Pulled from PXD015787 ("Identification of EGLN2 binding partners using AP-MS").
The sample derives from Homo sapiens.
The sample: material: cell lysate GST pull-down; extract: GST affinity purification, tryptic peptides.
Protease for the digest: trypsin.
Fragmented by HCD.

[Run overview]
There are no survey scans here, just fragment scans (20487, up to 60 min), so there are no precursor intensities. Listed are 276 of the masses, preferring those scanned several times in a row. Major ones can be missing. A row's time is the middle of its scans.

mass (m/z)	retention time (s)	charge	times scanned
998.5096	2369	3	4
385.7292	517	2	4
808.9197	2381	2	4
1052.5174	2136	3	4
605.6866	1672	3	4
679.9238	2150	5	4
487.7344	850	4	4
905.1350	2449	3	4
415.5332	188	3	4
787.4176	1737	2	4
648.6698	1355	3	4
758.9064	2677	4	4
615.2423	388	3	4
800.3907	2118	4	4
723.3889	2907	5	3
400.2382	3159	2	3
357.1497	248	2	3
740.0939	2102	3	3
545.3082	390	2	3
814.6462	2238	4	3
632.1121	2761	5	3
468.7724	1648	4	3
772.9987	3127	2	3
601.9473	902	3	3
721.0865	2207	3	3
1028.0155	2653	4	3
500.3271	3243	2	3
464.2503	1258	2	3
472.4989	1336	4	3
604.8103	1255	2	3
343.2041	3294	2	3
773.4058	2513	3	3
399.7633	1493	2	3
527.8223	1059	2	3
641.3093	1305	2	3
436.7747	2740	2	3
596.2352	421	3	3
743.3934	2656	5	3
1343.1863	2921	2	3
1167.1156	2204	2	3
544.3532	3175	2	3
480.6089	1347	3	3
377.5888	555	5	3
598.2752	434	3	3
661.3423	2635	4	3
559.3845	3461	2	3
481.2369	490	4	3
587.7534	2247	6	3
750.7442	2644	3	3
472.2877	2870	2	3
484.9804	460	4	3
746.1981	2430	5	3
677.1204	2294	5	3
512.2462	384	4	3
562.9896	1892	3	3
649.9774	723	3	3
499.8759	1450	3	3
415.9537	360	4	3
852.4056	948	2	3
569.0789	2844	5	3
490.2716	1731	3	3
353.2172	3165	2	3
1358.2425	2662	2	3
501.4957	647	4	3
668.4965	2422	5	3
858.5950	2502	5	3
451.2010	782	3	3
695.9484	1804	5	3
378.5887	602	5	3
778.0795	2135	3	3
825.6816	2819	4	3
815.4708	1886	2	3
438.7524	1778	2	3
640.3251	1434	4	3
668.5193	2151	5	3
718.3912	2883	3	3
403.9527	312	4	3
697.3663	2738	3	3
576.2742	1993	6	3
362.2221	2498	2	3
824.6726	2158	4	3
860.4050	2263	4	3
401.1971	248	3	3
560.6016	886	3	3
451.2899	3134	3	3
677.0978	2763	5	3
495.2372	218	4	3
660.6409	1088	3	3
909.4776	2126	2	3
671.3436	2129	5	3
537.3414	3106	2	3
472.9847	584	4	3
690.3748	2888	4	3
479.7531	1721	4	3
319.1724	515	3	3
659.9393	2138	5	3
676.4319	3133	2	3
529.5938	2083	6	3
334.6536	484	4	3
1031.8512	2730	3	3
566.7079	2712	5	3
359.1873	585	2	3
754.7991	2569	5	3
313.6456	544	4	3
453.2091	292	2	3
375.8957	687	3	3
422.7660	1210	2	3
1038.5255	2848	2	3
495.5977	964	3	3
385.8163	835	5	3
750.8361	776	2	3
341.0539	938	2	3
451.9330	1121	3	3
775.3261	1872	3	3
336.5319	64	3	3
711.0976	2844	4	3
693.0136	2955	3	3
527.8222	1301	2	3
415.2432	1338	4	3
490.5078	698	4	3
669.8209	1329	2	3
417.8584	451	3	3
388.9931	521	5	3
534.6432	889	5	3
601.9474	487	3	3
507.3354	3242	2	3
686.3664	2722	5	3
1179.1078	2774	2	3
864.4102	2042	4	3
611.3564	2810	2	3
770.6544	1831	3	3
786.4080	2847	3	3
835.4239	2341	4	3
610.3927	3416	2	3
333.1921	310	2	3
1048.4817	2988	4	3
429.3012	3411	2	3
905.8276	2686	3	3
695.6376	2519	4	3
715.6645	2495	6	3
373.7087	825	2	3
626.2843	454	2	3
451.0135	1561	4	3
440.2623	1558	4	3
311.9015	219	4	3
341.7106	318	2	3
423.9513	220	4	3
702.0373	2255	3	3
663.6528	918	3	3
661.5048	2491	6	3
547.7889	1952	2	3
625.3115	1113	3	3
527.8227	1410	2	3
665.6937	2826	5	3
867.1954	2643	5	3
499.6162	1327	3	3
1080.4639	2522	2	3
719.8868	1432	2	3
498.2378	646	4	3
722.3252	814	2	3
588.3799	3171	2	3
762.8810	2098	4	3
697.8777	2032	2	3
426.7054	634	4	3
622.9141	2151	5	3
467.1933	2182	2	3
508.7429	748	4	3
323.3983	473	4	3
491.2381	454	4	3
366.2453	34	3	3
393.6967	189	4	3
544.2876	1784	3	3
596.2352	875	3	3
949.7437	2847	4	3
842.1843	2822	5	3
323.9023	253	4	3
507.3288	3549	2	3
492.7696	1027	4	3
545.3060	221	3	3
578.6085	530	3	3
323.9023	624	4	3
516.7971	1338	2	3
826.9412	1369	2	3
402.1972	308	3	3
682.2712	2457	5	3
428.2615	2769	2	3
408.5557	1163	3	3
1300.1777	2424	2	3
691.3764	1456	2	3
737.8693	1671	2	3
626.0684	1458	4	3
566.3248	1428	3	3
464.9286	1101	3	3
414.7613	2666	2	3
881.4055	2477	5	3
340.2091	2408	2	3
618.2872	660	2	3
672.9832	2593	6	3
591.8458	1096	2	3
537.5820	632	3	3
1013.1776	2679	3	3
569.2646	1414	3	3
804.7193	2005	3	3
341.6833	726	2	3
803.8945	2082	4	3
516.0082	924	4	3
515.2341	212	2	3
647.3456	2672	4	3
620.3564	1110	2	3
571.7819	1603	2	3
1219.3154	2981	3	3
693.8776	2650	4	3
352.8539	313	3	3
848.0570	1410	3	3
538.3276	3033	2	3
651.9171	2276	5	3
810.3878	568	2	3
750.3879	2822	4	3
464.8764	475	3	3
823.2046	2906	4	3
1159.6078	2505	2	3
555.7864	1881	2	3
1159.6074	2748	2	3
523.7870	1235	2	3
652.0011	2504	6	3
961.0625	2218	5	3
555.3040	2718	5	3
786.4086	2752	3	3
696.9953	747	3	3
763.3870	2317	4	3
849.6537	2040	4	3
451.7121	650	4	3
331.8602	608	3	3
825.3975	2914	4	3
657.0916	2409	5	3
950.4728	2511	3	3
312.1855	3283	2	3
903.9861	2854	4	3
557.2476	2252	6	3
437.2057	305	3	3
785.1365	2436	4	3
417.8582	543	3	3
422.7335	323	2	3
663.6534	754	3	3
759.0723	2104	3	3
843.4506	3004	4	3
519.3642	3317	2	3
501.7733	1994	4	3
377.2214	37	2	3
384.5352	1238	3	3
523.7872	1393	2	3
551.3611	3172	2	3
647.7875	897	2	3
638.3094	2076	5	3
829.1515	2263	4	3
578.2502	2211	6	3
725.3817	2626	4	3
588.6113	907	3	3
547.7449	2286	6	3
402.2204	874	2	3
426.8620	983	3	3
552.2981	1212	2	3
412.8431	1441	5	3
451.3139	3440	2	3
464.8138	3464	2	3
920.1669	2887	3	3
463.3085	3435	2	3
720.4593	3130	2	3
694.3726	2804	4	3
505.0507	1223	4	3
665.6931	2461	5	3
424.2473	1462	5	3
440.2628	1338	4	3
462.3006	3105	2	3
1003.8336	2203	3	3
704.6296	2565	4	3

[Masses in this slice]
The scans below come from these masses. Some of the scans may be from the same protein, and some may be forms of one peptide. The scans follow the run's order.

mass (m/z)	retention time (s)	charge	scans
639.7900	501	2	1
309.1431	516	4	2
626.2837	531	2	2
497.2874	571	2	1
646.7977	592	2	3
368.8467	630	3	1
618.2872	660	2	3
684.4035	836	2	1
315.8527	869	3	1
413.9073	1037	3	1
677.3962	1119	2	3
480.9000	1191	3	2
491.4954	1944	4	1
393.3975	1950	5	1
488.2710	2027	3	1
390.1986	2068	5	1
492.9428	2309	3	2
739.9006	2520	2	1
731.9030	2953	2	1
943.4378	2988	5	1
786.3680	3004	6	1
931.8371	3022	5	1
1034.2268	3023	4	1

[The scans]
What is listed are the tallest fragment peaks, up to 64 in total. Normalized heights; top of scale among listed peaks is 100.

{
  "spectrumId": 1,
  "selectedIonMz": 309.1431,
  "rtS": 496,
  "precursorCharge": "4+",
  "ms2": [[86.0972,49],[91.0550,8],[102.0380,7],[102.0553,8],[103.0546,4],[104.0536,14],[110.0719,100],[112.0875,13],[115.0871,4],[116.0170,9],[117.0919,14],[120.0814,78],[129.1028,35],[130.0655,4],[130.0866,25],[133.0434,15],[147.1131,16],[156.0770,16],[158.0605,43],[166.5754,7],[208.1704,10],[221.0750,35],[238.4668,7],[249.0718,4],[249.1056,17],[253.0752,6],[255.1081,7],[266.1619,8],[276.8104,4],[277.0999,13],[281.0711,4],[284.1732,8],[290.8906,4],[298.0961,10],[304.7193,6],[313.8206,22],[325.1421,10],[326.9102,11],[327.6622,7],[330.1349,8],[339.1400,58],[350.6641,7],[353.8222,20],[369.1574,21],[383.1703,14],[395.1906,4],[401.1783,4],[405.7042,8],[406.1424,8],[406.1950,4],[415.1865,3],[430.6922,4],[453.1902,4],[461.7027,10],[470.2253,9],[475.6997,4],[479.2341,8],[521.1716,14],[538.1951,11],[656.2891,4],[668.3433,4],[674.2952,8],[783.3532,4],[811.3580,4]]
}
Peak identities: 147.1131 -> y1+ | 284.1732 -> y2+ | 238.4668 -> y5+++ | 405.7042 -> y6++ | 470.2253 -> y7++ | 313.8206 -> y7+++ | 521.1716 -> b4+ | 339.1400 -> b5++ | 475.6997 -> b7++ | 129.1028 -> y1-H2O+ | 130.0866 -> y1-NH3+ | 266.1619 -> y2-H2O+ | 277.0999 -> b2-H2O+ | 406.1424 -> b3-H2O+ | 330.1349 -> b5-H2O++ | 298.0961 -> int. C(+57.02)H | 383.1703 -> int. ED(-18.01)R | 86.0972 -> imm(L/I) | 102.0553 -> imm(E) | 104.0536 -> imm(M) | 110.0719 -> imm(H) | 112.0875 -> imm(R-NH3) | 120.0814 -> imm(F) | 133.0434 -> imm(C(cam))
Proposed peptide: M(+15.99)FED(-18.01)RLC(+57.02)HK
Estimated confidence: 80%
Lower-ranked matches: n/a
Protein: Glutathione S-transferase class-mu 26 kDa isozyme (P08515, Schistosoma japonicum), if the peptide is right

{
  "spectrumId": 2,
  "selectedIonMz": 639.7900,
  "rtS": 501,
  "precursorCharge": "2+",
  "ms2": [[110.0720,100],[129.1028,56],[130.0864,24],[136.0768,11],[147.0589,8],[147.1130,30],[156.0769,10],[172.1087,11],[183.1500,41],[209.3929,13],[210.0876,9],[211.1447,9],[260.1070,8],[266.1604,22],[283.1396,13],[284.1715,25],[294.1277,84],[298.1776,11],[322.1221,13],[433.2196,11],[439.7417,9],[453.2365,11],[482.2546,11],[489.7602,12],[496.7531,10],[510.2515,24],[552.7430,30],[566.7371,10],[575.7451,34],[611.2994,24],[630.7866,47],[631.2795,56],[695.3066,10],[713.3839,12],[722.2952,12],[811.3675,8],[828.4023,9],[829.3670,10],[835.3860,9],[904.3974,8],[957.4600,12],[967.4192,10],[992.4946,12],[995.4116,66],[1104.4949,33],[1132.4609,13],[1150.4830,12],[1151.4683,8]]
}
Peak identities: 147.1130 -> y1+ | 284.1715 -> y2+ | 713.3839 -> y5+ | 828.4023 -> y6+ | 957.4600 -> y7+ | 322.1221 -> b2+ | 722.2952 -> b5+ | 835.3860 -> b6+ | 995.4116 -> b7+ | 1132.4609 -> b8+ | 566.7371 -> b8++ | 129.1028 -> y1-H2O+ | 130.0864 -> y1-NH3+ | 266.1604 -> y2-H2O+ | 147.0589 -> a1+ | 294.1277 -> a2+ | 967.4192 -> a7+ | 630.7866 -> precursor-H2O++ | 631.2795 -> precursor-NH3++ | 110.0720 -> imm(H)
Proposed peptide: (+43.01)-MFEDRLC(+57.02)HK
Estimated confidence: 80%
Lower-ranked matches: n/a
Protein: Glutathione S-transferase class-mu 26 kDa isozyme (P08515, Schistosoma japonicum), if the peptide is right

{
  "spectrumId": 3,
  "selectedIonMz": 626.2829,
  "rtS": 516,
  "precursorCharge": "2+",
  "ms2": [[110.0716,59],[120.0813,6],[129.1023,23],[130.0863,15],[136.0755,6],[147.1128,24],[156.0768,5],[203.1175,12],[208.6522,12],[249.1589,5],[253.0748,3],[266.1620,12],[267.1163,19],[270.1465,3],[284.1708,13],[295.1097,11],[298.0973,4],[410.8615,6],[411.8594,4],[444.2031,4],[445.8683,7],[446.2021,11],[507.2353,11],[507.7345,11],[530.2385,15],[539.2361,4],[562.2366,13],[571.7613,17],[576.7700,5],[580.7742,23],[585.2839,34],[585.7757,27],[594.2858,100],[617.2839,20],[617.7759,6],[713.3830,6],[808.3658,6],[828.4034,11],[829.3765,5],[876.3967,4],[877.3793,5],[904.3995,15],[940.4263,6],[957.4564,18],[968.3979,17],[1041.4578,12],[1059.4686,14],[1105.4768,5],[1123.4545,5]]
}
Peak identities: 147.1128 -> y1+ | 284.1708 -> y2+ | 444.2031 -> y3+ | 713.3830 -> y5+ | 828.4034 -> y6+ | 957.4564 -> y7+ | 295.1097 -> b2+ | 808.3658 -> b6+ | 968.3979 -> b7+ | 129.1023 -> y1-H2O+ | 130.0863 -> y1-NH3+ | 266.1620 -> y2-H2O+ | 940.4263 -> y7-NH3+ | 904.3995 -> b7-CH4SO+ | 1041.4578 -> b8-CH4SO+ | 267.1163 -> a2+ | 594.2858 -> precursor-CH4SO++ | 617.2839 -> precursor-H2O++ | 617.7759 -> precursor-NH3++ | 110.0716 -> imm(H) | 120.0813 -> imm(F)
Proposed peptide: M(+15.99)FEDRLC(+57.02)HK
Estimated confidence: 99%
Lower-ranked matches: n/a
Protein: Glutathione S-transferase class-mu 26 kDa isozyme (P08515, Schistosoma japonicum)

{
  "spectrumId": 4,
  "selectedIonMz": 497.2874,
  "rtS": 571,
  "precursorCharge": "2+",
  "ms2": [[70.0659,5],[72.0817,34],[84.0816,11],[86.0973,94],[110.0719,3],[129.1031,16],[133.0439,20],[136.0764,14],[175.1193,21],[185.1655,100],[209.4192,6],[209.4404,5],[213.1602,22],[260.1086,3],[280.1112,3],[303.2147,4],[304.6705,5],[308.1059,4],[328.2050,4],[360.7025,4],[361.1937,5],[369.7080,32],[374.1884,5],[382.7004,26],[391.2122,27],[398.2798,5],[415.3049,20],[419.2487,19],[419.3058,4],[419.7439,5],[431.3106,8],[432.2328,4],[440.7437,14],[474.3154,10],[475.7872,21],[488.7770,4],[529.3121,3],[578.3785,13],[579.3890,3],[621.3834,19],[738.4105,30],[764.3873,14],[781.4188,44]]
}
Peak identities: 175.1193 -> y1+ | 303.2147 -> y2+ | 474.3154 -> y3+ | 621.3834 -> y4+ | 781.4188 -> y5+ | 391.2122 -> y5++ | 440.7437 -> y6++ | 213.1602 -> b2+ | 764.3873 -> y5-NH3+ | 382.7004 -> y5-NH3++ | 432.2328 -> y6-NH3++ | 185.1655 -> a2+ | 488.7770 -> precursor-NH3++ | 260.1086 -> int. VC(+57.02) | 280.1112 -> int. C(+57.02)F-CO | 308.1059 -> int. C(+57.02)F | 72.0817 -> imm(V) | 84.0816 -> imm(K-NH3) | 86.0973 -> imm(L/I) | 133.0439 -> imm(C(cam))
Proposed peptide: LVC(+57.02)FK(+43.01)KR
Estimated confidence: 85%
Lower-ranked matches: n/a
Protein: Glutathione S-transferase class-mu 26 kDa isozyme (P08515, Schistosoma japonicum)

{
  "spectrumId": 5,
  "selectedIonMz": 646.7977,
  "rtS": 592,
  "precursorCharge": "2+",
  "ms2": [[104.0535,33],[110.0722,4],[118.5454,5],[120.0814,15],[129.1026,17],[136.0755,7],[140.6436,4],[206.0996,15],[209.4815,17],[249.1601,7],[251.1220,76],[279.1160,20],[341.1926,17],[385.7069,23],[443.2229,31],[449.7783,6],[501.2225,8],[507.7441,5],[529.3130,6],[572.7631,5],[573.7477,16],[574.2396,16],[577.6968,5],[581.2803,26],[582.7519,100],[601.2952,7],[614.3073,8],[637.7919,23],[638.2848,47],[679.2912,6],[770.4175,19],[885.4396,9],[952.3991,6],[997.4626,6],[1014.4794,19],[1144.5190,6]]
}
Peak identities: 341.1926 -> y2+ | 501.2225 -> y3+ | 614.3073 -> y4+ | 770.4175 -> y5+ | 385.7069 -> y5++ | 885.4396 -> y6+ | 443.2229 -> y6++ | 1014.4794 -> y7+ | 507.7441 -> y7++ | 581.2803 -> y8++ | 279.1160 -> b2+ | 679.2912 -> b5+ | 952.3991 -> b7+ | 573.7477 -> b8++ | 129.1026 -> y1-H2O+ | 997.4626 -> y7-NH3+ | 1144.5190 -> y8-NH3+ | 572.7631 -> y8-NH3++ | 251.1220 -> a2+ | 637.7919 -> precursor-H2O++ | 638.2848 -> precursor-NH3++ | 104.0535 -> imm(M) | 110.0722 -> imm(H) | 120.0814 -> imm(F)
Proposed peptide: MFEDRLC(+57.02)H(+57.02)K
Estimated confidence: 90%
Lower-ranked matches: n/a
Protein: Glutathione S-transferase class-mu 26 kDa isozyme (P08515, Schistosoma japonicum)

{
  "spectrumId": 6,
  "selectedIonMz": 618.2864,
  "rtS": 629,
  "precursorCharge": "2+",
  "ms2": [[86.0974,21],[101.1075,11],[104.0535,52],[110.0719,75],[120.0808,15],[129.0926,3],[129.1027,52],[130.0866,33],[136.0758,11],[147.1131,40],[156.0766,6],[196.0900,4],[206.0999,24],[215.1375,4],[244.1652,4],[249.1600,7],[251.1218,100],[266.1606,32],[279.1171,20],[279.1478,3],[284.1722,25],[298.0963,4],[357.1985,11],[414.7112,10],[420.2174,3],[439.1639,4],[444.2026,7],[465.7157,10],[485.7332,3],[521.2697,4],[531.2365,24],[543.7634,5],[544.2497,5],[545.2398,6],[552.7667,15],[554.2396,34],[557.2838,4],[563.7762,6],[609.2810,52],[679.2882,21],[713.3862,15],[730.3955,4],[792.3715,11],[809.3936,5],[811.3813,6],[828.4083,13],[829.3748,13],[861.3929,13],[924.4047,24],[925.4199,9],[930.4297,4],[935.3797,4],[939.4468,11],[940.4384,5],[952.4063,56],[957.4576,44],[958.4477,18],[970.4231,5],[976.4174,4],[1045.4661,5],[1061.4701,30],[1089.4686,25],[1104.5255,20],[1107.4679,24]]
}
Against scan 5, the neutral mass is about 57.02 Da lighter. Recurring here: that scan's b2+, b5+ and b7+. Shifted by that mass, divided by the ion's charge: scan 5's b8++ to 545.2398, y2+ to 284.1722, y3+ to 444.2026, y4+ to 557.2838, y5+ to 713.3862.
Peak identities: 147.1131 -> y1+ | 284.1722 -> y2+ | 444.2026 -> y3+ | 557.2838 -> y4+ | 279.1478 -> y4++ | 713.3862 -> y5+ | 357.1985 -> y5++ | 828.4083 -> y6+ | 414.7112 -> y6++ | 957.4576 -> y7+ | 1104.5255 -> y8+ | 552.7667 -> y8++ | 279.1171 -> b2+ | 679.2882 -> b5+ | 792.3715 -> b6+ | 952.4063 -> b7+ | 1089.4686 -> b8+ | 545.2398 -> b8++ | 129.1027 -> y1-H2O+ | 130.0866 -> y1-NH3+ | 266.1606 -> y2-H2O+ | 811.3813 -> y6-NH3+ | 939.4468 -> y7-H2O+ | 940.4384 -> y7-NH3+ | 543.7634 -> y8-H2O++ | 544.2497 -> y8-NH3++ | 935.3797 -> b7-NH3+ | 251.1218 -> a2+ | 924.4047 -> a7+ | 1061.4701 -> a8+ | 609.2810 -> precursor-H2O++ | 298.0963 -> int. C(+57.02)H | 86.0974 -> imm(L/I) | 101.1075 -> imm(K) | 104.0535 -> imm(M) | 110.0719 -> imm(H) | 120.0808 -> imm(F)
Proposed peptide: MFEDRLC(+57.02)HK
Estimated confidence: 99%
Lower-ranked matches: n/a
Protein: Glutathione S-transferase class-mu 26 kDa isozyme (P08515, Schistosoma japonicum)

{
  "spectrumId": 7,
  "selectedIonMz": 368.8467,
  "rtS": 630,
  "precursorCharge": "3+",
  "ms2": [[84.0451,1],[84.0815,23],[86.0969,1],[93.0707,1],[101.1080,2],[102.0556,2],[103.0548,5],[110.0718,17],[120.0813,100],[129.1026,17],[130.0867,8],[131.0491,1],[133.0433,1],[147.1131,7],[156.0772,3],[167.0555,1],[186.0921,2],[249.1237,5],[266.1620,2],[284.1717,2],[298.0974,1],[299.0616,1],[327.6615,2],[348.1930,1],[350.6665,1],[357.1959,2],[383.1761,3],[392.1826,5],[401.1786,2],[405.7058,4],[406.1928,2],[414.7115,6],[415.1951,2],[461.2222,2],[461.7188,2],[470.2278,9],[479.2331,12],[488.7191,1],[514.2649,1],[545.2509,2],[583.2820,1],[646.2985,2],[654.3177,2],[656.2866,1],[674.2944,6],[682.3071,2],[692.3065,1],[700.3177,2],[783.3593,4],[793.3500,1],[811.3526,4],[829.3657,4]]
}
Against scan 6, the neutral mass is about 131.04 Da lighter. The peaks in common include scan 6's y1+, y2+, y5++ and y6++.
Peak identities: 147.1131 -> y1+ | 284.1717 -> y2+ | 357.1959 -> y5++ | 414.7115 -> y6++ | 479.2331 -> y7++ | 129.1026 -> y1-H2O+ | 130.0867 -> y1-NH3+ | 266.1620 -> y2-H2O+ | 405.7058 -> y6-H2O++ | 470.2278 -> y7-H2O++ | 249.1237 -> a2+ | 298.0974 -> int. C(+57.02)H | 401.1786 -> int. EDR | 514.2649 -> int. EDRL | 545.2509 -> int. DRLC(+57.02) | 84.0451 -> imm(E-H2O) | 84.0815 -> imm(K-NH3) | 86.0969 -> imm(L/I) | 101.1080 -> imm(K) | 102.0556 -> imm(E) | 110.0718 -> imm(H) | 120.0813 -> imm(F) | 133.0433 -> imm(C(cam))
Proposed peptide: FEDRLC(+57.02)HK
Estimated confidence: 99%
Lower-ranked matches: n/a
Protein: Glutathione S-transferase class-mu 26 kDa isozyme (P08515, Schistosoma japonicum)

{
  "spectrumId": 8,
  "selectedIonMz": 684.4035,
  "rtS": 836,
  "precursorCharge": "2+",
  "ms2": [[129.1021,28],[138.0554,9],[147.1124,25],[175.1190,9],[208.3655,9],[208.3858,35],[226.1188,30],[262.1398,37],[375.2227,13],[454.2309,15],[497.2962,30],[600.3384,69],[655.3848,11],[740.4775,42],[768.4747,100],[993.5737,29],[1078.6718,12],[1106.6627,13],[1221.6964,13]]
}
Peak identities: 147.1124 -> y1+ | 262.1398 -> y2+ | 375.2227 -> y3+ | 600.3384 -> y5+ | 655.3848 -> b5+ | 768.4747 -> b6+ | 993.5737 -> b8+ | 497.2962 -> b8++ | 1106.6627 -> b9+ | 1221.6964 -> b10+ | 129.1021 -> y1-H2O+ | 740.4775 -> a6+ | 1078.6718 -> a9+ | 226.1188 -> int. PQ | 454.2309 -> int. PQID
Proposed peptide: KRIE(+57.02)AIPQIDK
Estimated confidence: 30%
Lower-ranked matches: (+57.02)-KRIEAIPQIDK [25%]; K(+57.02)RIEAIPQIDK [20%]
Protein: Glutathione S-transferase class-mu 26 kDa isozyme (P08515, Schistosoma japonicum), if the peptide is right

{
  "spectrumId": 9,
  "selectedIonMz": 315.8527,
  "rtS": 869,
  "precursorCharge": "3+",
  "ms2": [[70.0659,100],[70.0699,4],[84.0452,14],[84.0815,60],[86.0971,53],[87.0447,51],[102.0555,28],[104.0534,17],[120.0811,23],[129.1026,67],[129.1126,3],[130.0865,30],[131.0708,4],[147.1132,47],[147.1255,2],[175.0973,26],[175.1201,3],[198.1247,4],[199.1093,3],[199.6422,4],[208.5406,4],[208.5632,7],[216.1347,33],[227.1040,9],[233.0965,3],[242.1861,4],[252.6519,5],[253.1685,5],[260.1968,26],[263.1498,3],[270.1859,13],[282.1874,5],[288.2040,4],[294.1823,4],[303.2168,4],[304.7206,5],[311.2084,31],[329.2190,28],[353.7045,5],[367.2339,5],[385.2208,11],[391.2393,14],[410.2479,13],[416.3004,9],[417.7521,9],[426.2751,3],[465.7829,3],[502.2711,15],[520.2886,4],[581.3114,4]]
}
Peak identities: 147.1132 -> y1+ | 260.1968 -> y2+ | 391.2393 -> y3+ | 520.2886 -> y4+ | 216.1347 -> b2+ | 329.2190 -> b3+ | 426.2751 -> b4+ | 129.1026 -> y1-H2O+ | 130.0865 -> y1-NH3+ | 242.1861 -> y2-H2O+ | 502.2711 -> y4-H2O+ | 198.1247 -> b2-H2O+ | 199.1093 -> b2-NH3+ | 311.2084 -> b3-H2O+ | 227.1040 -> int. PE | 70.0659 -> imm(P) | 84.0452 -> imm(E-H2O) | 84.0815 -> imm(K-NH3) | 86.0971 -> imm(L/I) | 102.0555 -> imm(E) | 104.0534 -> imm(M)
Proposed peptide: SKLPEMLK
Estimated confidence: 99%
Lower-ranked matches: n/a
Protein: Glutathione S-transferase class-mu 26 kDa isozyme (P08515, Schistosoma japonicum)

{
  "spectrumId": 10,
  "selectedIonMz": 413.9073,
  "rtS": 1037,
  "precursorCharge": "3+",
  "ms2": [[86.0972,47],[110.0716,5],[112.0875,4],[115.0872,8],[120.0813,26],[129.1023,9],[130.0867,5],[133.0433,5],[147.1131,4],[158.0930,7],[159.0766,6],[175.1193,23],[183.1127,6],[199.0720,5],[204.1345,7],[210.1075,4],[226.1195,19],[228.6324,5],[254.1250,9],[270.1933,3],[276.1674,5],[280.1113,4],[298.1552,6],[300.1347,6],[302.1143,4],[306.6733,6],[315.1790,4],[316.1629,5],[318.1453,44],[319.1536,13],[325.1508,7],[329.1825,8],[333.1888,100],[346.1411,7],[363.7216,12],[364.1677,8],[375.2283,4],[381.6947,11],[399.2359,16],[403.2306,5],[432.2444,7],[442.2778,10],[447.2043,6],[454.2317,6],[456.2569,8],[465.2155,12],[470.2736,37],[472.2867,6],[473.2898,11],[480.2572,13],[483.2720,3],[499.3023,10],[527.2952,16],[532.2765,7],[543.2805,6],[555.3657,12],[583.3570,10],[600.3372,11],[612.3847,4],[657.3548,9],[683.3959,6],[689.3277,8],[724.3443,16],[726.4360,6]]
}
Peak identities: 147.1131 -> y1+ | 432.2444 -> y3+ | 657.3548 -> y5+ | 329.1825 -> y5++ | 270.1933 -> b2+ | 399.2359 -> b3+ | 470.2736 -> b4+ | 583.3570 -> b5+ | 129.1023 -> y1-H2O+ | 130.0867 -> y1-NH3+ | 543.2805 -> y4-NH3+ | 442.2778 -> a4+ | 555.3657 -> a5+ | 86.0972 -> imm(L/I) | 112.0875 -> imm(R-NH3)
Proposed peptide: RIEAIPQID(+57.02)K
Estimated confidence: 70%
Lower-ranked matches: n/a
Protein: Glutathione S-transferase class-mu 26 kDa isozyme (P08515, Schistosoma japonicum), if the peptide is right

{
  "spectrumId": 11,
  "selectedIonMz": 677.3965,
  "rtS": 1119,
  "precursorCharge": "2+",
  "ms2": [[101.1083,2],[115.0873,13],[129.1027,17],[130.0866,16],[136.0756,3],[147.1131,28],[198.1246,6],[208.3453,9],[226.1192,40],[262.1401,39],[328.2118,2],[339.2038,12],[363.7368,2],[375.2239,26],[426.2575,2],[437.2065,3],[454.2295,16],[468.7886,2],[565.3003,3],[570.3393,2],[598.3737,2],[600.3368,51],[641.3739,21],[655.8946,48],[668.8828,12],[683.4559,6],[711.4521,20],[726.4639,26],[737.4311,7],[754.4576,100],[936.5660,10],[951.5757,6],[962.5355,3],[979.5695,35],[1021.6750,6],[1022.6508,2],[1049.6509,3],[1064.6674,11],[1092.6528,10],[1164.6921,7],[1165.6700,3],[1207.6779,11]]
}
Peak identities: 147.1131 -> y1+ | 262.1401 -> y2+ | 375.2239 -> y3+ | 600.3368 -> y5+ | 328.2118 -> b2+ | 570.3393 -> b4+ | 641.3739 -> b5+ | 754.4576 -> b6+ | 426.2575 -> b7++ | 979.5695 -> b8+ | 1092.6528 -> b9+ | 1207.6779 -> b10+ | 129.1027 -> y1-H2O+ | 130.0866 -> y1-NH3+ | 737.4311 -> b6-NH3+ | 962.5355 -> b8-NH3+ | 726.4639 -> a6+ | 951.5757 -> a8+ | 668.8828 -> precursor-NH3++ | 198.1246 -> int. PQ-CO | 226.1192 -> int. PQ | 339.2038 -> int. IPQ | 454.2295 -> int. PQID | 101.1083 -> imm(K)
Proposed peptide: K(+43.01)RIEAIPQIDK
Estimated confidence: 85%
Lower-ranked matches: n/a
Protein: Glutathione S-transferase class-mu 26 kDa isozyme (P08515, Schistosoma japonicum)

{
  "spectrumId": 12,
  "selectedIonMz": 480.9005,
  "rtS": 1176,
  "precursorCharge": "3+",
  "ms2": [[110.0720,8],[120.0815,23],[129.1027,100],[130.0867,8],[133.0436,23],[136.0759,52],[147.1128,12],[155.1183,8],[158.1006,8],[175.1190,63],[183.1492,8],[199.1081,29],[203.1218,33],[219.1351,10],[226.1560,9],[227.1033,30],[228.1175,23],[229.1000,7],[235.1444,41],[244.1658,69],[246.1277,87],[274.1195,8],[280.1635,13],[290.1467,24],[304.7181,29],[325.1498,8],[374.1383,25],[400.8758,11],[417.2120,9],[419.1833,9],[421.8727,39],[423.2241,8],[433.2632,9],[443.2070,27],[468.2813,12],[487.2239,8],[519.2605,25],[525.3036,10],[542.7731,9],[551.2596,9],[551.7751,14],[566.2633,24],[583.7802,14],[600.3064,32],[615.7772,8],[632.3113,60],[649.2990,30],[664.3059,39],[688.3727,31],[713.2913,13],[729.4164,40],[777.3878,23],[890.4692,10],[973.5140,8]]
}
Peak identities: 175.1190 -> y1+ | 290.1467 -> y2+ | 419.1833 -> y3+ | 566.2633 -> y4+ | 713.2913 -> y5+ | 551.2596 -> y8++ | 615.7772 -> y9++ | 664.3059 -> y10++ | 443.2070 -> y10+++ | 487.2239 -> b4+ | 600.3064 -> b5+ | 649.2990 -> y5-CH4SO+ | 777.3878 -> y6-CH4SO+ | 890.4692 -> y7-CH4SO+ | 519.2605 -> y8-CH4SO++ | 583.7802 -> y9-CH4SO++ | 423.2241 -> b4-CH4SO+ | 183.1492 -> a2+ | 374.1383 -> int. PEM(+15.99) | 120.0815 -> imm(F)
Proposed peptide: LPEM(+15.99)LKM(+15.99)FEDR
Estimated confidence: 99%
Lower-ranked matches: n/a
Protein: Glutathione S-transferase class-mu 26 kDa isozyme (P08515, Schistosoma japonicum)

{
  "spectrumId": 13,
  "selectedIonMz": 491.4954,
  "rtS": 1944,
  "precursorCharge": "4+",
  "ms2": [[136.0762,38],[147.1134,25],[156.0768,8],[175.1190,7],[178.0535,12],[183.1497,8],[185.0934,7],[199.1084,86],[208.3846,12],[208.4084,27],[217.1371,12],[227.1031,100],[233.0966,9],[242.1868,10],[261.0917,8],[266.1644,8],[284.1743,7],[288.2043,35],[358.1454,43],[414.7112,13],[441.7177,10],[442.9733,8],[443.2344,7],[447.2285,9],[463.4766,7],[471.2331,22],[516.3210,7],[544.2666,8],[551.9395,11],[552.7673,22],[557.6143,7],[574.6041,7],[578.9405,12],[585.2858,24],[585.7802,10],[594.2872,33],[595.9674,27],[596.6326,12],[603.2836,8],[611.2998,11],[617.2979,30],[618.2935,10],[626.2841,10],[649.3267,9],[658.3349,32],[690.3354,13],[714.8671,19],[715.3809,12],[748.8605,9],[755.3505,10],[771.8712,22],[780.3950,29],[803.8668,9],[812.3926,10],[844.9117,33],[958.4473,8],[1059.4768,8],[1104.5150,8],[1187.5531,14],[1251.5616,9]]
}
Relative to scan 6, the neutral mass is about 727.39 Da heavier. Recurring here: scan 6's y1+, y2+, y6++, y8+ and y8++.
Peak identities: 147.1134 -> y1+ | 284.1743 -> y2+ | 414.7112 -> y6++ | 1104.5150 -> y8+ | 552.7673 -> y8++ | 1251.5616 -> y9+ | 626.2841 -> y9++ | 690.3354 -> y10++ | 812.3926 -> y12++ | 617.2979 -> y14+++ | 471.2331 -> b4+ | 594.2872 -> y9-CH4SO++ | 658.3349 -> y10-CH4SO++ | 780.3950 -> y12-CH4SO++ | 183.1497 -> a2+ | 443.2344 -> a4+
Proposed peptide: LPEMLKM(+15.99)FEDRLC(+57.02)HK
Estimated confidence: 99%
Lower-ranked matches: n/a
Protein: Glutathione S-transferase class-mu 26 kDa isozyme (P08515, Schistosoma japonicum)

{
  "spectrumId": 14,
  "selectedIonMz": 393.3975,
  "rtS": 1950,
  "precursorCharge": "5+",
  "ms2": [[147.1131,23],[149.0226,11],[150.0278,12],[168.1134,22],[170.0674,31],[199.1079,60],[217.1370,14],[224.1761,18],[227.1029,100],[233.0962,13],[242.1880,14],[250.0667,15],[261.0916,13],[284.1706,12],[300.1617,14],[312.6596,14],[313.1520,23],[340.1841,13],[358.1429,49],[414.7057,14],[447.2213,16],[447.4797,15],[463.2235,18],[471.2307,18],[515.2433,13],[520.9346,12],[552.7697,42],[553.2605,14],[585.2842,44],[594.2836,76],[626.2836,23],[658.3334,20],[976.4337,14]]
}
The same neutral mass as scan 13, at another charge and at about the same time. The peaks in common include scan 13's b4+, y1+, y2+, y6++, y8++ and y9++.
Peak identities: 147.1131 -> y1+ | 284.1706 -> y2+ | 414.7057 -> y6++ | 552.7697 -> y8++ | 626.2836 -> y9++ | 340.1841 -> b3+ | 471.2307 -> b4+ | 594.2836 -> y9-CH4SO++
Proposed peptide: LPEMLKM(+15.99)FEDRLC(+57.02)HK
Estimated confidence: 98%
Lower-ranked matches: n/a
Protein: Glutathione S-transferase class-mu 26 kDa isozyme (P08515, Schistosoma japonicum)

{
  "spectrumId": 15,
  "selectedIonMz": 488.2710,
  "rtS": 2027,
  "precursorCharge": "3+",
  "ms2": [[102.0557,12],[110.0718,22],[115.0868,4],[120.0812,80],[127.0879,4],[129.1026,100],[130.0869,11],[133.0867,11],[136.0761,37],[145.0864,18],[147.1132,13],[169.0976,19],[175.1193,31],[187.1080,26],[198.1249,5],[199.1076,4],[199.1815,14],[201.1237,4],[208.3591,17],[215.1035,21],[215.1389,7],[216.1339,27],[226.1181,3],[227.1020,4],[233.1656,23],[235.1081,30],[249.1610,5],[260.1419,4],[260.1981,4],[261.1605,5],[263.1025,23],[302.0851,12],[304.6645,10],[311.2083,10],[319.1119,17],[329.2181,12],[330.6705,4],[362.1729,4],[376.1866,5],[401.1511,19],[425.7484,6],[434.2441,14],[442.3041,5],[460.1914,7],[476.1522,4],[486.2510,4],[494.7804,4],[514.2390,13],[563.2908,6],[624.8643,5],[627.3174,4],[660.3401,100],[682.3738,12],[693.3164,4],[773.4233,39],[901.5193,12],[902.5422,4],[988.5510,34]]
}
Peak identities: nothing assigned
Proposed peptide: none found

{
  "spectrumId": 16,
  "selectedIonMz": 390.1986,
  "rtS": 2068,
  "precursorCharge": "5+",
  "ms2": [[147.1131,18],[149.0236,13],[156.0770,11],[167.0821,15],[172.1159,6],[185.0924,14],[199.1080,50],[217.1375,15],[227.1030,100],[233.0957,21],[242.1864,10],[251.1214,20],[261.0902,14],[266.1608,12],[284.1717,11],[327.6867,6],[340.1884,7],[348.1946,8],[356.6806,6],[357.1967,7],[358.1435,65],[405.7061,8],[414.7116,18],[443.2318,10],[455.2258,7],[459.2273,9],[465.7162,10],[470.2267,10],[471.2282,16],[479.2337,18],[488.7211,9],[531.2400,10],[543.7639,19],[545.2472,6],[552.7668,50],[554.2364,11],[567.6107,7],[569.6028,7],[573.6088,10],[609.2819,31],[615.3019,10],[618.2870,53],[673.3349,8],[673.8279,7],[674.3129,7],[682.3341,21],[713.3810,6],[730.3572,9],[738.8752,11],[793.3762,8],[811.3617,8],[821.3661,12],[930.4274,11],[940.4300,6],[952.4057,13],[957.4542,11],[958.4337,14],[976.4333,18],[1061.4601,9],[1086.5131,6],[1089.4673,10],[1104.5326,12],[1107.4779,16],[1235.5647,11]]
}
Against scan 14, the neutral mass is about 15.99 Da lighter. Recurring here: that scan's b3+, b4+, y1+, y2+, y6++ and y8++. Moved by the same mass, divided by the ion's charge: that scan's y9++ to 618.2870.
Peak identities: 147.1131 -> y1+ | 284.1717 -> y2+ | 713.3810 -> y5+ | 357.1967 -> y5++ | 414.7116 -> y6++ | 957.4542 -> y7+ | 479.2337 -> y7++ | 1104.5326 -> y8+ | 552.7668 -> y8++ | 1235.5647 -> y9+ | 618.2870 -> y9++ | 682.3341 -> y10++ | 455.2258 -> y10+++ | 738.8752 -> y11++ | 340.1884 -> b3+ | 471.2282 -> b4+ | 266.1608 -> y2-H2O+ | 405.7061 -> y6-H2O++ | 940.4300 -> y7-NH3+ | 470.2267 -> y7-H2O++ | 1086.5131 -> y8-H2O+ | 543.7639 -> y8-H2O++ | 673.3349 -> y10-H2O++ | 673.8279 -> y10-NH3++ | 730.3572 -> y11-NH3++ | 348.1946 -> b6-NH3++ | 609.2819 -> b10-NH3++ | 443.2318 -> a4+ | 358.1435 -> int. PEM | 545.2472 -> int. DRLC(+57.02)
Proposed peptide: LPEMLKMFEDRLC(+57.02)HK
Estimated confidence: 99%
Lower-ranked matches: n/a
Protein: Glutathione S-transferase class-mu 26 kDa isozyme (P08515, Schistosoma japonicum)

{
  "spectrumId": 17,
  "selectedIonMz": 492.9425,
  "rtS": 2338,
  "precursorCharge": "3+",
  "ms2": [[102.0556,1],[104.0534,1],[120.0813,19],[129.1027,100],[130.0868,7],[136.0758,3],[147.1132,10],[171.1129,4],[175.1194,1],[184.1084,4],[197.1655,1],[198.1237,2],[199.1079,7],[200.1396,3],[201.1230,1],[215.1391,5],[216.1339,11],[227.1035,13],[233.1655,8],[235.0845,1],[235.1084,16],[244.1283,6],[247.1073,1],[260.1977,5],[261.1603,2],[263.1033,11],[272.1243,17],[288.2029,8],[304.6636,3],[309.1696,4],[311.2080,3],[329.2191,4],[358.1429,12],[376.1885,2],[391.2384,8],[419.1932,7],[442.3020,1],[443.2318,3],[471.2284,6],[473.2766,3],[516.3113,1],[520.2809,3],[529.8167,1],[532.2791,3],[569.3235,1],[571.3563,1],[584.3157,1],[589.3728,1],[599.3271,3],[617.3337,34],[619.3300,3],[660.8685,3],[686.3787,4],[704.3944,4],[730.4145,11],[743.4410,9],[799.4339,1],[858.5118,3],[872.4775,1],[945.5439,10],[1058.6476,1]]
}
Against scan 9, this peptide measures about 531.27 Da heavier. The peaks in common include that scan's y1+, y2+, y3+ and y4+.
Peak identities: 147.1132 -> y1+ | 260.1977 -> y2+ | 391.2384 -> y3+ | 520.2809 -> y4+ | 617.3337 -> y5+ | 309.1696 -> y5++ | 730.4145 -> y6+ | 858.5118 -> y7+ | 945.5439 -> y8+ | 473.2766 -> y8++ | 529.8167 -> y9++ | 660.8685 -> y11++ | 272.1243 -> b2+ | 419.1932 -> b3+ | 532.2791 -> b4+ | 130.0868 -> y1-NH3+ | 599.3271 -> y5-H2O+ | 129.1027 -> a1+ | 244.1283 -> a2+ | 198.1237 -> int. SK-H2O | 199.1079 -> int. PE-CO | 201.1230 -> int. LS | 216.1339 -> int. SK | 227.1035 -> int. PE | 233.1655 -> int. FL-CO | 235.1084 -> int. DF-CO | 261.1603 -> int. FL | 263.1033 -> int. DF | 311.2080 -> int. LSK-H2O | 329.2191 -> int. LSK | 358.1429 -> int. PEM | 376.1885 -> int. DFL | 442.3020 -> int. LSKL | 471.2284 -> int. LPEM | 102.0556 -> imm(E) | 104.0534 -> imm(M) | 120.0813 -> imm(F)
Proposed peptide: (+57.02)-VDFLSKLPEMLK
Estimated confidence: 85%
Lower-ranked matches: n/a
Protein: Glutathione S-transferase class-mu 26 kDa isozyme (P08515, Schistosoma japonicum)

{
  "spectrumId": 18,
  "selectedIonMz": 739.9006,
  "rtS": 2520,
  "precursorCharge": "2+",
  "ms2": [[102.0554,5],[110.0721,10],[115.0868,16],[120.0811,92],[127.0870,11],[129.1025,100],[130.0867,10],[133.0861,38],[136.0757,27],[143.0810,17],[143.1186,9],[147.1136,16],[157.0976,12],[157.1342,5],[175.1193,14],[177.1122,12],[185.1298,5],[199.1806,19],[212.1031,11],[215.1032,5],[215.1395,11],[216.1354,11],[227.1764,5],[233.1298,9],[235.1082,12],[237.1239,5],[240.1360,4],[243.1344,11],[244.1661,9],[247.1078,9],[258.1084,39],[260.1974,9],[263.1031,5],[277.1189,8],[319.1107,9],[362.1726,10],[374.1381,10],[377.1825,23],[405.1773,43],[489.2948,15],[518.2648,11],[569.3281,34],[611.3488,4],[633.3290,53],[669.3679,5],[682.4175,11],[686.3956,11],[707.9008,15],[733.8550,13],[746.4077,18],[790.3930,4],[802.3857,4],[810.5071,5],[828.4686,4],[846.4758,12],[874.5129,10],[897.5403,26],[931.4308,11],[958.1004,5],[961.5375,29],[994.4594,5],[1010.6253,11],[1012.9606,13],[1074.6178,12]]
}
Peak identities: 147.1136 -> y1+ | 260.1974 -> y2+ | 633.3290 -> y5+ | 746.4077 -> y6+ | 874.5129 -> y7+ | 961.5375 -> y8+ | 1074.6178 -> y9+ | 611.3488 -> y10++ | 143.0810 -> b1+ | 258.1084 -> b2+ | 405.1773 -> b3+ | 518.2648 -> b4+ | 846.4758 -> b7+ | 129.1025 -> y1-H2O+ | 130.0867 -> y1-NH3+ | 569.3281 -> y5-CH4SO+ | 682.4175 -> y6-CH4SO+ | 810.5071 -> y7-CH4SO+ | 897.5403 -> y8-CH4SO+ | 1010.6253 -> y9-CH4SO+ | 828.4686 -> b7-H2O+ | 115.0868 -> a1+ | 377.1825 -> a3+ | 707.9008 -> precursor-CH4SO++ | 216.1354 -> int. SK | 235.1082 -> int. DF-CO | 263.1031 -> int. DF | 374.1381 -> int. PEM(+15.99) | 102.0554 -> imm(E) | 120.0811 -> imm(F)
Proposed peptide: (+43.01)-VDFLSKLPEM(+15.99)LK
Estimated confidence: 85%
Lower-ranked matches: n/a
Protein: Glutathione S-transferase class-mu 26 kDa isozyme (P08515, Schistosoma japonicum)

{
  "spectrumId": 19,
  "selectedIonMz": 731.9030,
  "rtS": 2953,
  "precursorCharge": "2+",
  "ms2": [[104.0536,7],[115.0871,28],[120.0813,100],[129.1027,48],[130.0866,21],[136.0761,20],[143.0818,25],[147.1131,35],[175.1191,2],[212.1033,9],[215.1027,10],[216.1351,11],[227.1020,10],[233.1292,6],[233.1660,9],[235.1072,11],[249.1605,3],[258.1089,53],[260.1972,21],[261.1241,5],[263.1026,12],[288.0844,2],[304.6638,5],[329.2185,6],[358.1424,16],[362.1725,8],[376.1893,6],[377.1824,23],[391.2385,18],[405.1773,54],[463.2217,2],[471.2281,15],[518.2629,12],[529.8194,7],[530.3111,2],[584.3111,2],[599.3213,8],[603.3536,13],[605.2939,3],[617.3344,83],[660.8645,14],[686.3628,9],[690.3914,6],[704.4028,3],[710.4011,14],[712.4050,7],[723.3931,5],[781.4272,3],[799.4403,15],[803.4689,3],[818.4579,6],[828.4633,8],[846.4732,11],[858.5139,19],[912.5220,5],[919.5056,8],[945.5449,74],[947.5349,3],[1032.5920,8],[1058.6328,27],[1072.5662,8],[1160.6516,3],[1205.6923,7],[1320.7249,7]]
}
Against scan 17, this peptide measures about 14.01 Da lighter. Recurring here: that scan's y1+, y2+, y3+, y5+, y7+, y8+, y9++ and y11++. Moved by the same mass: that scan's b2+ to 258.1089, b3+ to 405.1773, b4+ to 518.2629.
Peak identities: 147.1131 -> y1+ | 260.1972 -> y2+ | 391.2385 -> y3+ | 617.3344 -> y5+ | 858.5139 -> y7+ | 945.5449 -> y8+ | 1058.6328 -> y9+ | 529.8194 -> y9++ | 1205.6923 -> y10+ | 603.3536 -> y10++ | 1320.7249 -> y11+ | 660.8645 -> y11++ | 143.0818 -> b1+ | 258.1089 -> b2+ | 405.1773 -> b3+ | 518.2629 -> b4+ | 605.2939 -> b5+ | 846.4732 -> b7+ | 1072.5662 -> b9+ | 129.1027 -> y1-H2O+ | 130.0866 -> y1-NH3+ | 599.3213 -> y5-H2O+ | 712.4050 -> y6-H2O+ | 828.4633 -> b7-H2O+ | 115.0871 -> a1+ | 377.1824 -> a3+ | 723.3931 -> precursor-NH3++ | 216.1351 -> int. SK | 227.1020 -> int. PE | 235.1072 -> int. DF-CO | 263.1026 -> int. DF | 329.2185 -> int. LSK | 358.1424 -> int. PEM | 376.1893 -> int. DFL | 463.2217 -> int. DFLS | 471.2281 -> int. LPEM | 104.0536 -> imm(M) | 120.0813 -> imm(F)
Proposed peptide: (+43.01)-VDFLSKLPEMLK
Estimated confidence: 90%
Lower-ranked matches: n/a
Protein: Glutathione S-transferase class-mu 26 kDa isozyme (P08515, Schistosoma japonicum)

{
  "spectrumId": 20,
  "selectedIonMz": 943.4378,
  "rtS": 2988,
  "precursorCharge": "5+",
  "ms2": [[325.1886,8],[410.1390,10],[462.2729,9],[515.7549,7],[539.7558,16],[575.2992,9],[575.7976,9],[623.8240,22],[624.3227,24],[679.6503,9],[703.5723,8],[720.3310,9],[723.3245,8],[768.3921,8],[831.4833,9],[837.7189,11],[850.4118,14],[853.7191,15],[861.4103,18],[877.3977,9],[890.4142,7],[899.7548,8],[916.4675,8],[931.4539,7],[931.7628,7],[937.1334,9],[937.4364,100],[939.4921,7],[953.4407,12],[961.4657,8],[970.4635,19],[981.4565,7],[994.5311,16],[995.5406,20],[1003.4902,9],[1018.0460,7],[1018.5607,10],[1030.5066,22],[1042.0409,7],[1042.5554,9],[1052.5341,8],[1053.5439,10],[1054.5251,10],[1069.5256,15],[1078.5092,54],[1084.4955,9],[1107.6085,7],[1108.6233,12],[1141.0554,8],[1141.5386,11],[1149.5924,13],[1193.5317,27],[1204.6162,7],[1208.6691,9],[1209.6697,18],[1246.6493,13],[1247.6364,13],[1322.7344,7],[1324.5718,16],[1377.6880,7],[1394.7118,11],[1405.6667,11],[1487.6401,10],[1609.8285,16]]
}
Peak identities: nothing assigned
Proposed peptide: not identified

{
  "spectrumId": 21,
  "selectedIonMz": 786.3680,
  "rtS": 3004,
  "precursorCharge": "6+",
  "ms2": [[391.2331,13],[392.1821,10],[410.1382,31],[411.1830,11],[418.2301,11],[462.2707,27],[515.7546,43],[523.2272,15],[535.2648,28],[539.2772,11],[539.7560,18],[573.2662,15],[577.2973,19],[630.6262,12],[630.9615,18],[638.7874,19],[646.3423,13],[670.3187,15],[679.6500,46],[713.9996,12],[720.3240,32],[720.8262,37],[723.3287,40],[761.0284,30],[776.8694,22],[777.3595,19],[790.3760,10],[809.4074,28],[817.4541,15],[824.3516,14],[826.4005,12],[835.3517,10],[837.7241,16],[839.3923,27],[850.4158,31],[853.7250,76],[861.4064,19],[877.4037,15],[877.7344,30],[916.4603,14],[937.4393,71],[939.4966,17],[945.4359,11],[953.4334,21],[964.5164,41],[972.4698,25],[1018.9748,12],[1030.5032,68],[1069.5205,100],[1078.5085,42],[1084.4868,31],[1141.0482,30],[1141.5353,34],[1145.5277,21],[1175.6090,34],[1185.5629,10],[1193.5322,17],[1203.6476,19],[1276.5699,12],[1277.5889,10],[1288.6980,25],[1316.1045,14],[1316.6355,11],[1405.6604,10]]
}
Peak identities: nothing assigned
Proposed peptide: unidentified

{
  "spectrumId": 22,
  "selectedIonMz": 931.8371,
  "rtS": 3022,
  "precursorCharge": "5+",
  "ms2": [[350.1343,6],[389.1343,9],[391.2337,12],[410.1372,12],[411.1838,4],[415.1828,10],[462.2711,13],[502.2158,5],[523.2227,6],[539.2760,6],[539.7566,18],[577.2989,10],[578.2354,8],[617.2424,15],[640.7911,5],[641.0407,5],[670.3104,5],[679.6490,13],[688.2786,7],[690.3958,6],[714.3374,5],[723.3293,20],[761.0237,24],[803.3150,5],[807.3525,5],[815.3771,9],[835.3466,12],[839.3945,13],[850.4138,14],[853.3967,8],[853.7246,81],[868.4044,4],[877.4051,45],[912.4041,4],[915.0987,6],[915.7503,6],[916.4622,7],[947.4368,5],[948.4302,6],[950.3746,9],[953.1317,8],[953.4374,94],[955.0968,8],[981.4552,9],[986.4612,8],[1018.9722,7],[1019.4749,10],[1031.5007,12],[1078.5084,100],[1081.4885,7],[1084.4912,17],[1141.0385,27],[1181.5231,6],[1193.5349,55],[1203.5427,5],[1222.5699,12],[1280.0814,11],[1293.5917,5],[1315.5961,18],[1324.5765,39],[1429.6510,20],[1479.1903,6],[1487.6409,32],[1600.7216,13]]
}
Peak identities: 391.2337 -> y3+ | 462.2711 -> y4+ | 577.2989 -> y5+ | 850.4138 -> y7+ | 981.4552 -> y8+ | 1078.5084 -> y9+ | 539.7566 -> y9++ | 1193.5349 -> y10+ | 1324.5765 -> y11+ | 1487.6409 -> y12+ | 1600.7216 -> y13+ | 411.1838 -> b3+ | 539.2760 -> b4+ | 670.3104 -> b11++ | 853.3967 -> b21+++ | 350.1343 -> int. YDA | 389.1343 -> int. PMC(+57.02) | 410.1372 -> int. YMD | 415.1828 -> int. DALD | 502.2158 -> int. PMC(+57.02)L | 523.2227 -> int. MLYD | 617.2424 -> int. PMC(+57.02)LD | 688.2786 -> int. PMC(+57.02)LDA
Proposed peptide: LC(+57.02)HKTYLNGDHVTHPDFMLYDALDVVLYMDPMC(+57.02)LDAFPK
Estimated confidence: 90%
Lower-ranked matches: n/a
Protein: Glutathione S-transferase class-mu 26 kDa isozyme (P08515, Schistosoma japonicum)

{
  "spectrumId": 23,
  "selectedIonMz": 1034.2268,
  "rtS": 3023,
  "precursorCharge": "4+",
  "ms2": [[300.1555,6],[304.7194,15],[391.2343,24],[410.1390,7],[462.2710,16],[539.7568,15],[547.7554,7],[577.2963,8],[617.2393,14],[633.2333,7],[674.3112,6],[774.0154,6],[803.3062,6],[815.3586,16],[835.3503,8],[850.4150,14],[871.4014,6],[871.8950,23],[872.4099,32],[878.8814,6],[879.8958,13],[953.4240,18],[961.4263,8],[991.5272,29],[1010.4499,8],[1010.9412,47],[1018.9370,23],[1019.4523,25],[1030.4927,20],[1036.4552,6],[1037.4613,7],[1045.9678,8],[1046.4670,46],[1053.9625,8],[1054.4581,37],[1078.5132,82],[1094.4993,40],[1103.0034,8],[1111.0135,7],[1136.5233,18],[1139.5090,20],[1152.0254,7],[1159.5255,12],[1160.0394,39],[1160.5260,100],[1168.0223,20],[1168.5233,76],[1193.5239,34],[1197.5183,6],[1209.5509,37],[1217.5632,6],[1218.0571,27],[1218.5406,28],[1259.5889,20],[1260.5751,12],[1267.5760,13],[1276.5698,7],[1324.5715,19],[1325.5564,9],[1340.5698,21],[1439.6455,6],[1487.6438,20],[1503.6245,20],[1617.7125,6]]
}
Against scan 22, this peptide measures about 521.27 Da lighter. Recurring here: that scan's y3+, y4+, y5+, y7+, y9+, y9++ and y10+.
Peak identities: 391.2343 -> y3+ | 462.2710 -> y4+ | 577.2963 -> y5+ | 850.4150 -> y7+ | 1078.5132 -> y9+ | 539.7568 -> y9++ | 1193.5239 -> y10+ | 1340.5698 -> y11+ | 1503.6245 -> y12+ | 1139.5090 -> b10+ | 815.3586 -> b14++ | 871.8950 -> b15++ | 953.4240 -> b16++ | 1010.9412 -> b17++ | 1046.4670 -> b18++ | 1103.0034 -> b19++ | 1160.5260 -> b20++ | 774.0154 -> b20+++ | 1259.5889 -> b22++ | 1019.4523 -> b26+++ | 1276.5698 -> y11-CH4SO+ | 1218.5406 -> b11-H2O+ | 1037.4613 -> b18-H2O++ | 1094.4993 -> b19-NH3++ | 300.1555 -> int. DAL | 617.2393 -> int. PMC(+57.02)LD
Proposed peptide: TYLN(+0.98)GDHVTHPDFMLYDALDVVLYM(+15.99)DPMC(+57.02)LDAFPK
Estimated confidence: 65%
Lower-ranked matches: TYLN(+0.98)GDHVTHPDFM(+15.99)LYDALDVVLYMDPMC(+57.02)LDAFPK [20%]
Protein: Glutathione S-transferase class-mu 26 kDa isozyme (P08515, Schistosoma japonicum)

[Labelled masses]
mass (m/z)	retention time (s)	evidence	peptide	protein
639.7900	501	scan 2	(+43.01)-MFEDRLC(+57.02)HK (uncertain)	Glutathione S-transferase class-mu 26 kDa isozyme (P08515), if the peptide is right
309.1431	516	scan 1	M(+15.99)FED(-18.01)RLC(+57.02)HK (uncertain)	Glutathione S-transferase class-mu 26 kDa isozyme (P08515), if the peptide is right
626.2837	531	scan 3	M(+15.99)FEDRLC(+57.02)HK	Glutathione S-transferase class-mu 26 kDa isozyme (P08515)
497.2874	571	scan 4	LVC(+57.02)FK(+43.01)KR	Glutathione S-transferase class-mu 26 kDa isozyme (P08515)
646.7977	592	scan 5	MFEDRLC(+57.02)H(+57.02)K	Glutathione S-transferase class-mu 26 kDa isozyme (P08515)
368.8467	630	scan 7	FEDRLC(+57.02)HK	Glutathione S-transferase class-mu 26 kDa isozyme (P08515)
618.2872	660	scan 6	MFEDRLC(+57.02)HK	Glutathione S-transferase class-mu 26 kDa isozyme (P08515)
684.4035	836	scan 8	KRIE(+57.02)AIPQIDK (only a guess)	Glutathione S-transferase class-mu 26 kDa isozyme (P08515), if the peptide is right
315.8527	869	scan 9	SKLPEMLK	Glutathione S-transferase class-mu 26 kDa isozyme (P08515)
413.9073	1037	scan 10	RIEAIPQID(+57.02)K (uncertain)	Glutathione S-transferase class-mu 26 kDa isozyme (P08515), if the peptide is right
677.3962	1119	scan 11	K(+43.01)RIEAIPQIDK	Glutathione S-transferase class-mu 26 kDa isozyme (P08515)
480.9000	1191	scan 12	LPEM(+15.99)LKM(+15.99)FEDR	Glutathione S-transferase class-mu 26 kDa isozyme (P08515)
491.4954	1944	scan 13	LPEMLKM(+15.99)FEDRLC(+57.02)HK	Glutathione S-transferase class-mu 26 kDa isozyme (P08515)
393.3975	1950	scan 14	LPEMLKM(+15.99)FEDRLC(+57.02)HK	Glutathione S-transferase class-mu 26 kDa isozyme (P08515)
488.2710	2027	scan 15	unknown	-
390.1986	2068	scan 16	LPEMLKMFEDRLC(+57.02)HK	Glutathione S-transferase class-mu 26 kDa isozyme (P08515)
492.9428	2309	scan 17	(+57.02)-VDFLSKLPEMLK	Glutathione S-transferase class-mu 26 kDa isozyme (P08515)
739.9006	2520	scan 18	(+43.01)-VDFLSKLPEM(+15.99)LK	Glutathione S-transferase class-mu 26 kDa isozyme (P08515)
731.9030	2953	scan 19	(+43.01)-VDFLSKLPEMLK	Glutathione S-transferase class-mu 26 kDa isozyme (P08515)
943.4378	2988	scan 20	unknown	-
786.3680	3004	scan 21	unknown	-
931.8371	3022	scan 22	LC(+57.02)HKTYLNGDHVTHPDFMLYDALDVVLYMDPMC(+57.02)LDAFPK	Glutathione S-transferase class-mu 26 kDa isozyme (P08515)
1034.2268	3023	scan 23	TYLN(+0.98)GDHVTHPDFMLYDALDVVLYM(+15.99)DPMC(+57.02)LDAFPK (site uncertain)	Glutathione S-transferase class-mu 26 kDa isozyme (P08515)

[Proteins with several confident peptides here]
- Scans 3, 4, 5, 6, 7, 9, 11, 12, 13, 14, 16, 17, 18, 19, 22 and 23: 10 peptides of Glutathione S-transferase class-mu 26 kDa isozyme (P08515, Schistosoma japonicum). These scans cover residues 120-191 of its 218 residues. Scans 1, 2, 8 and 10 may belong here too.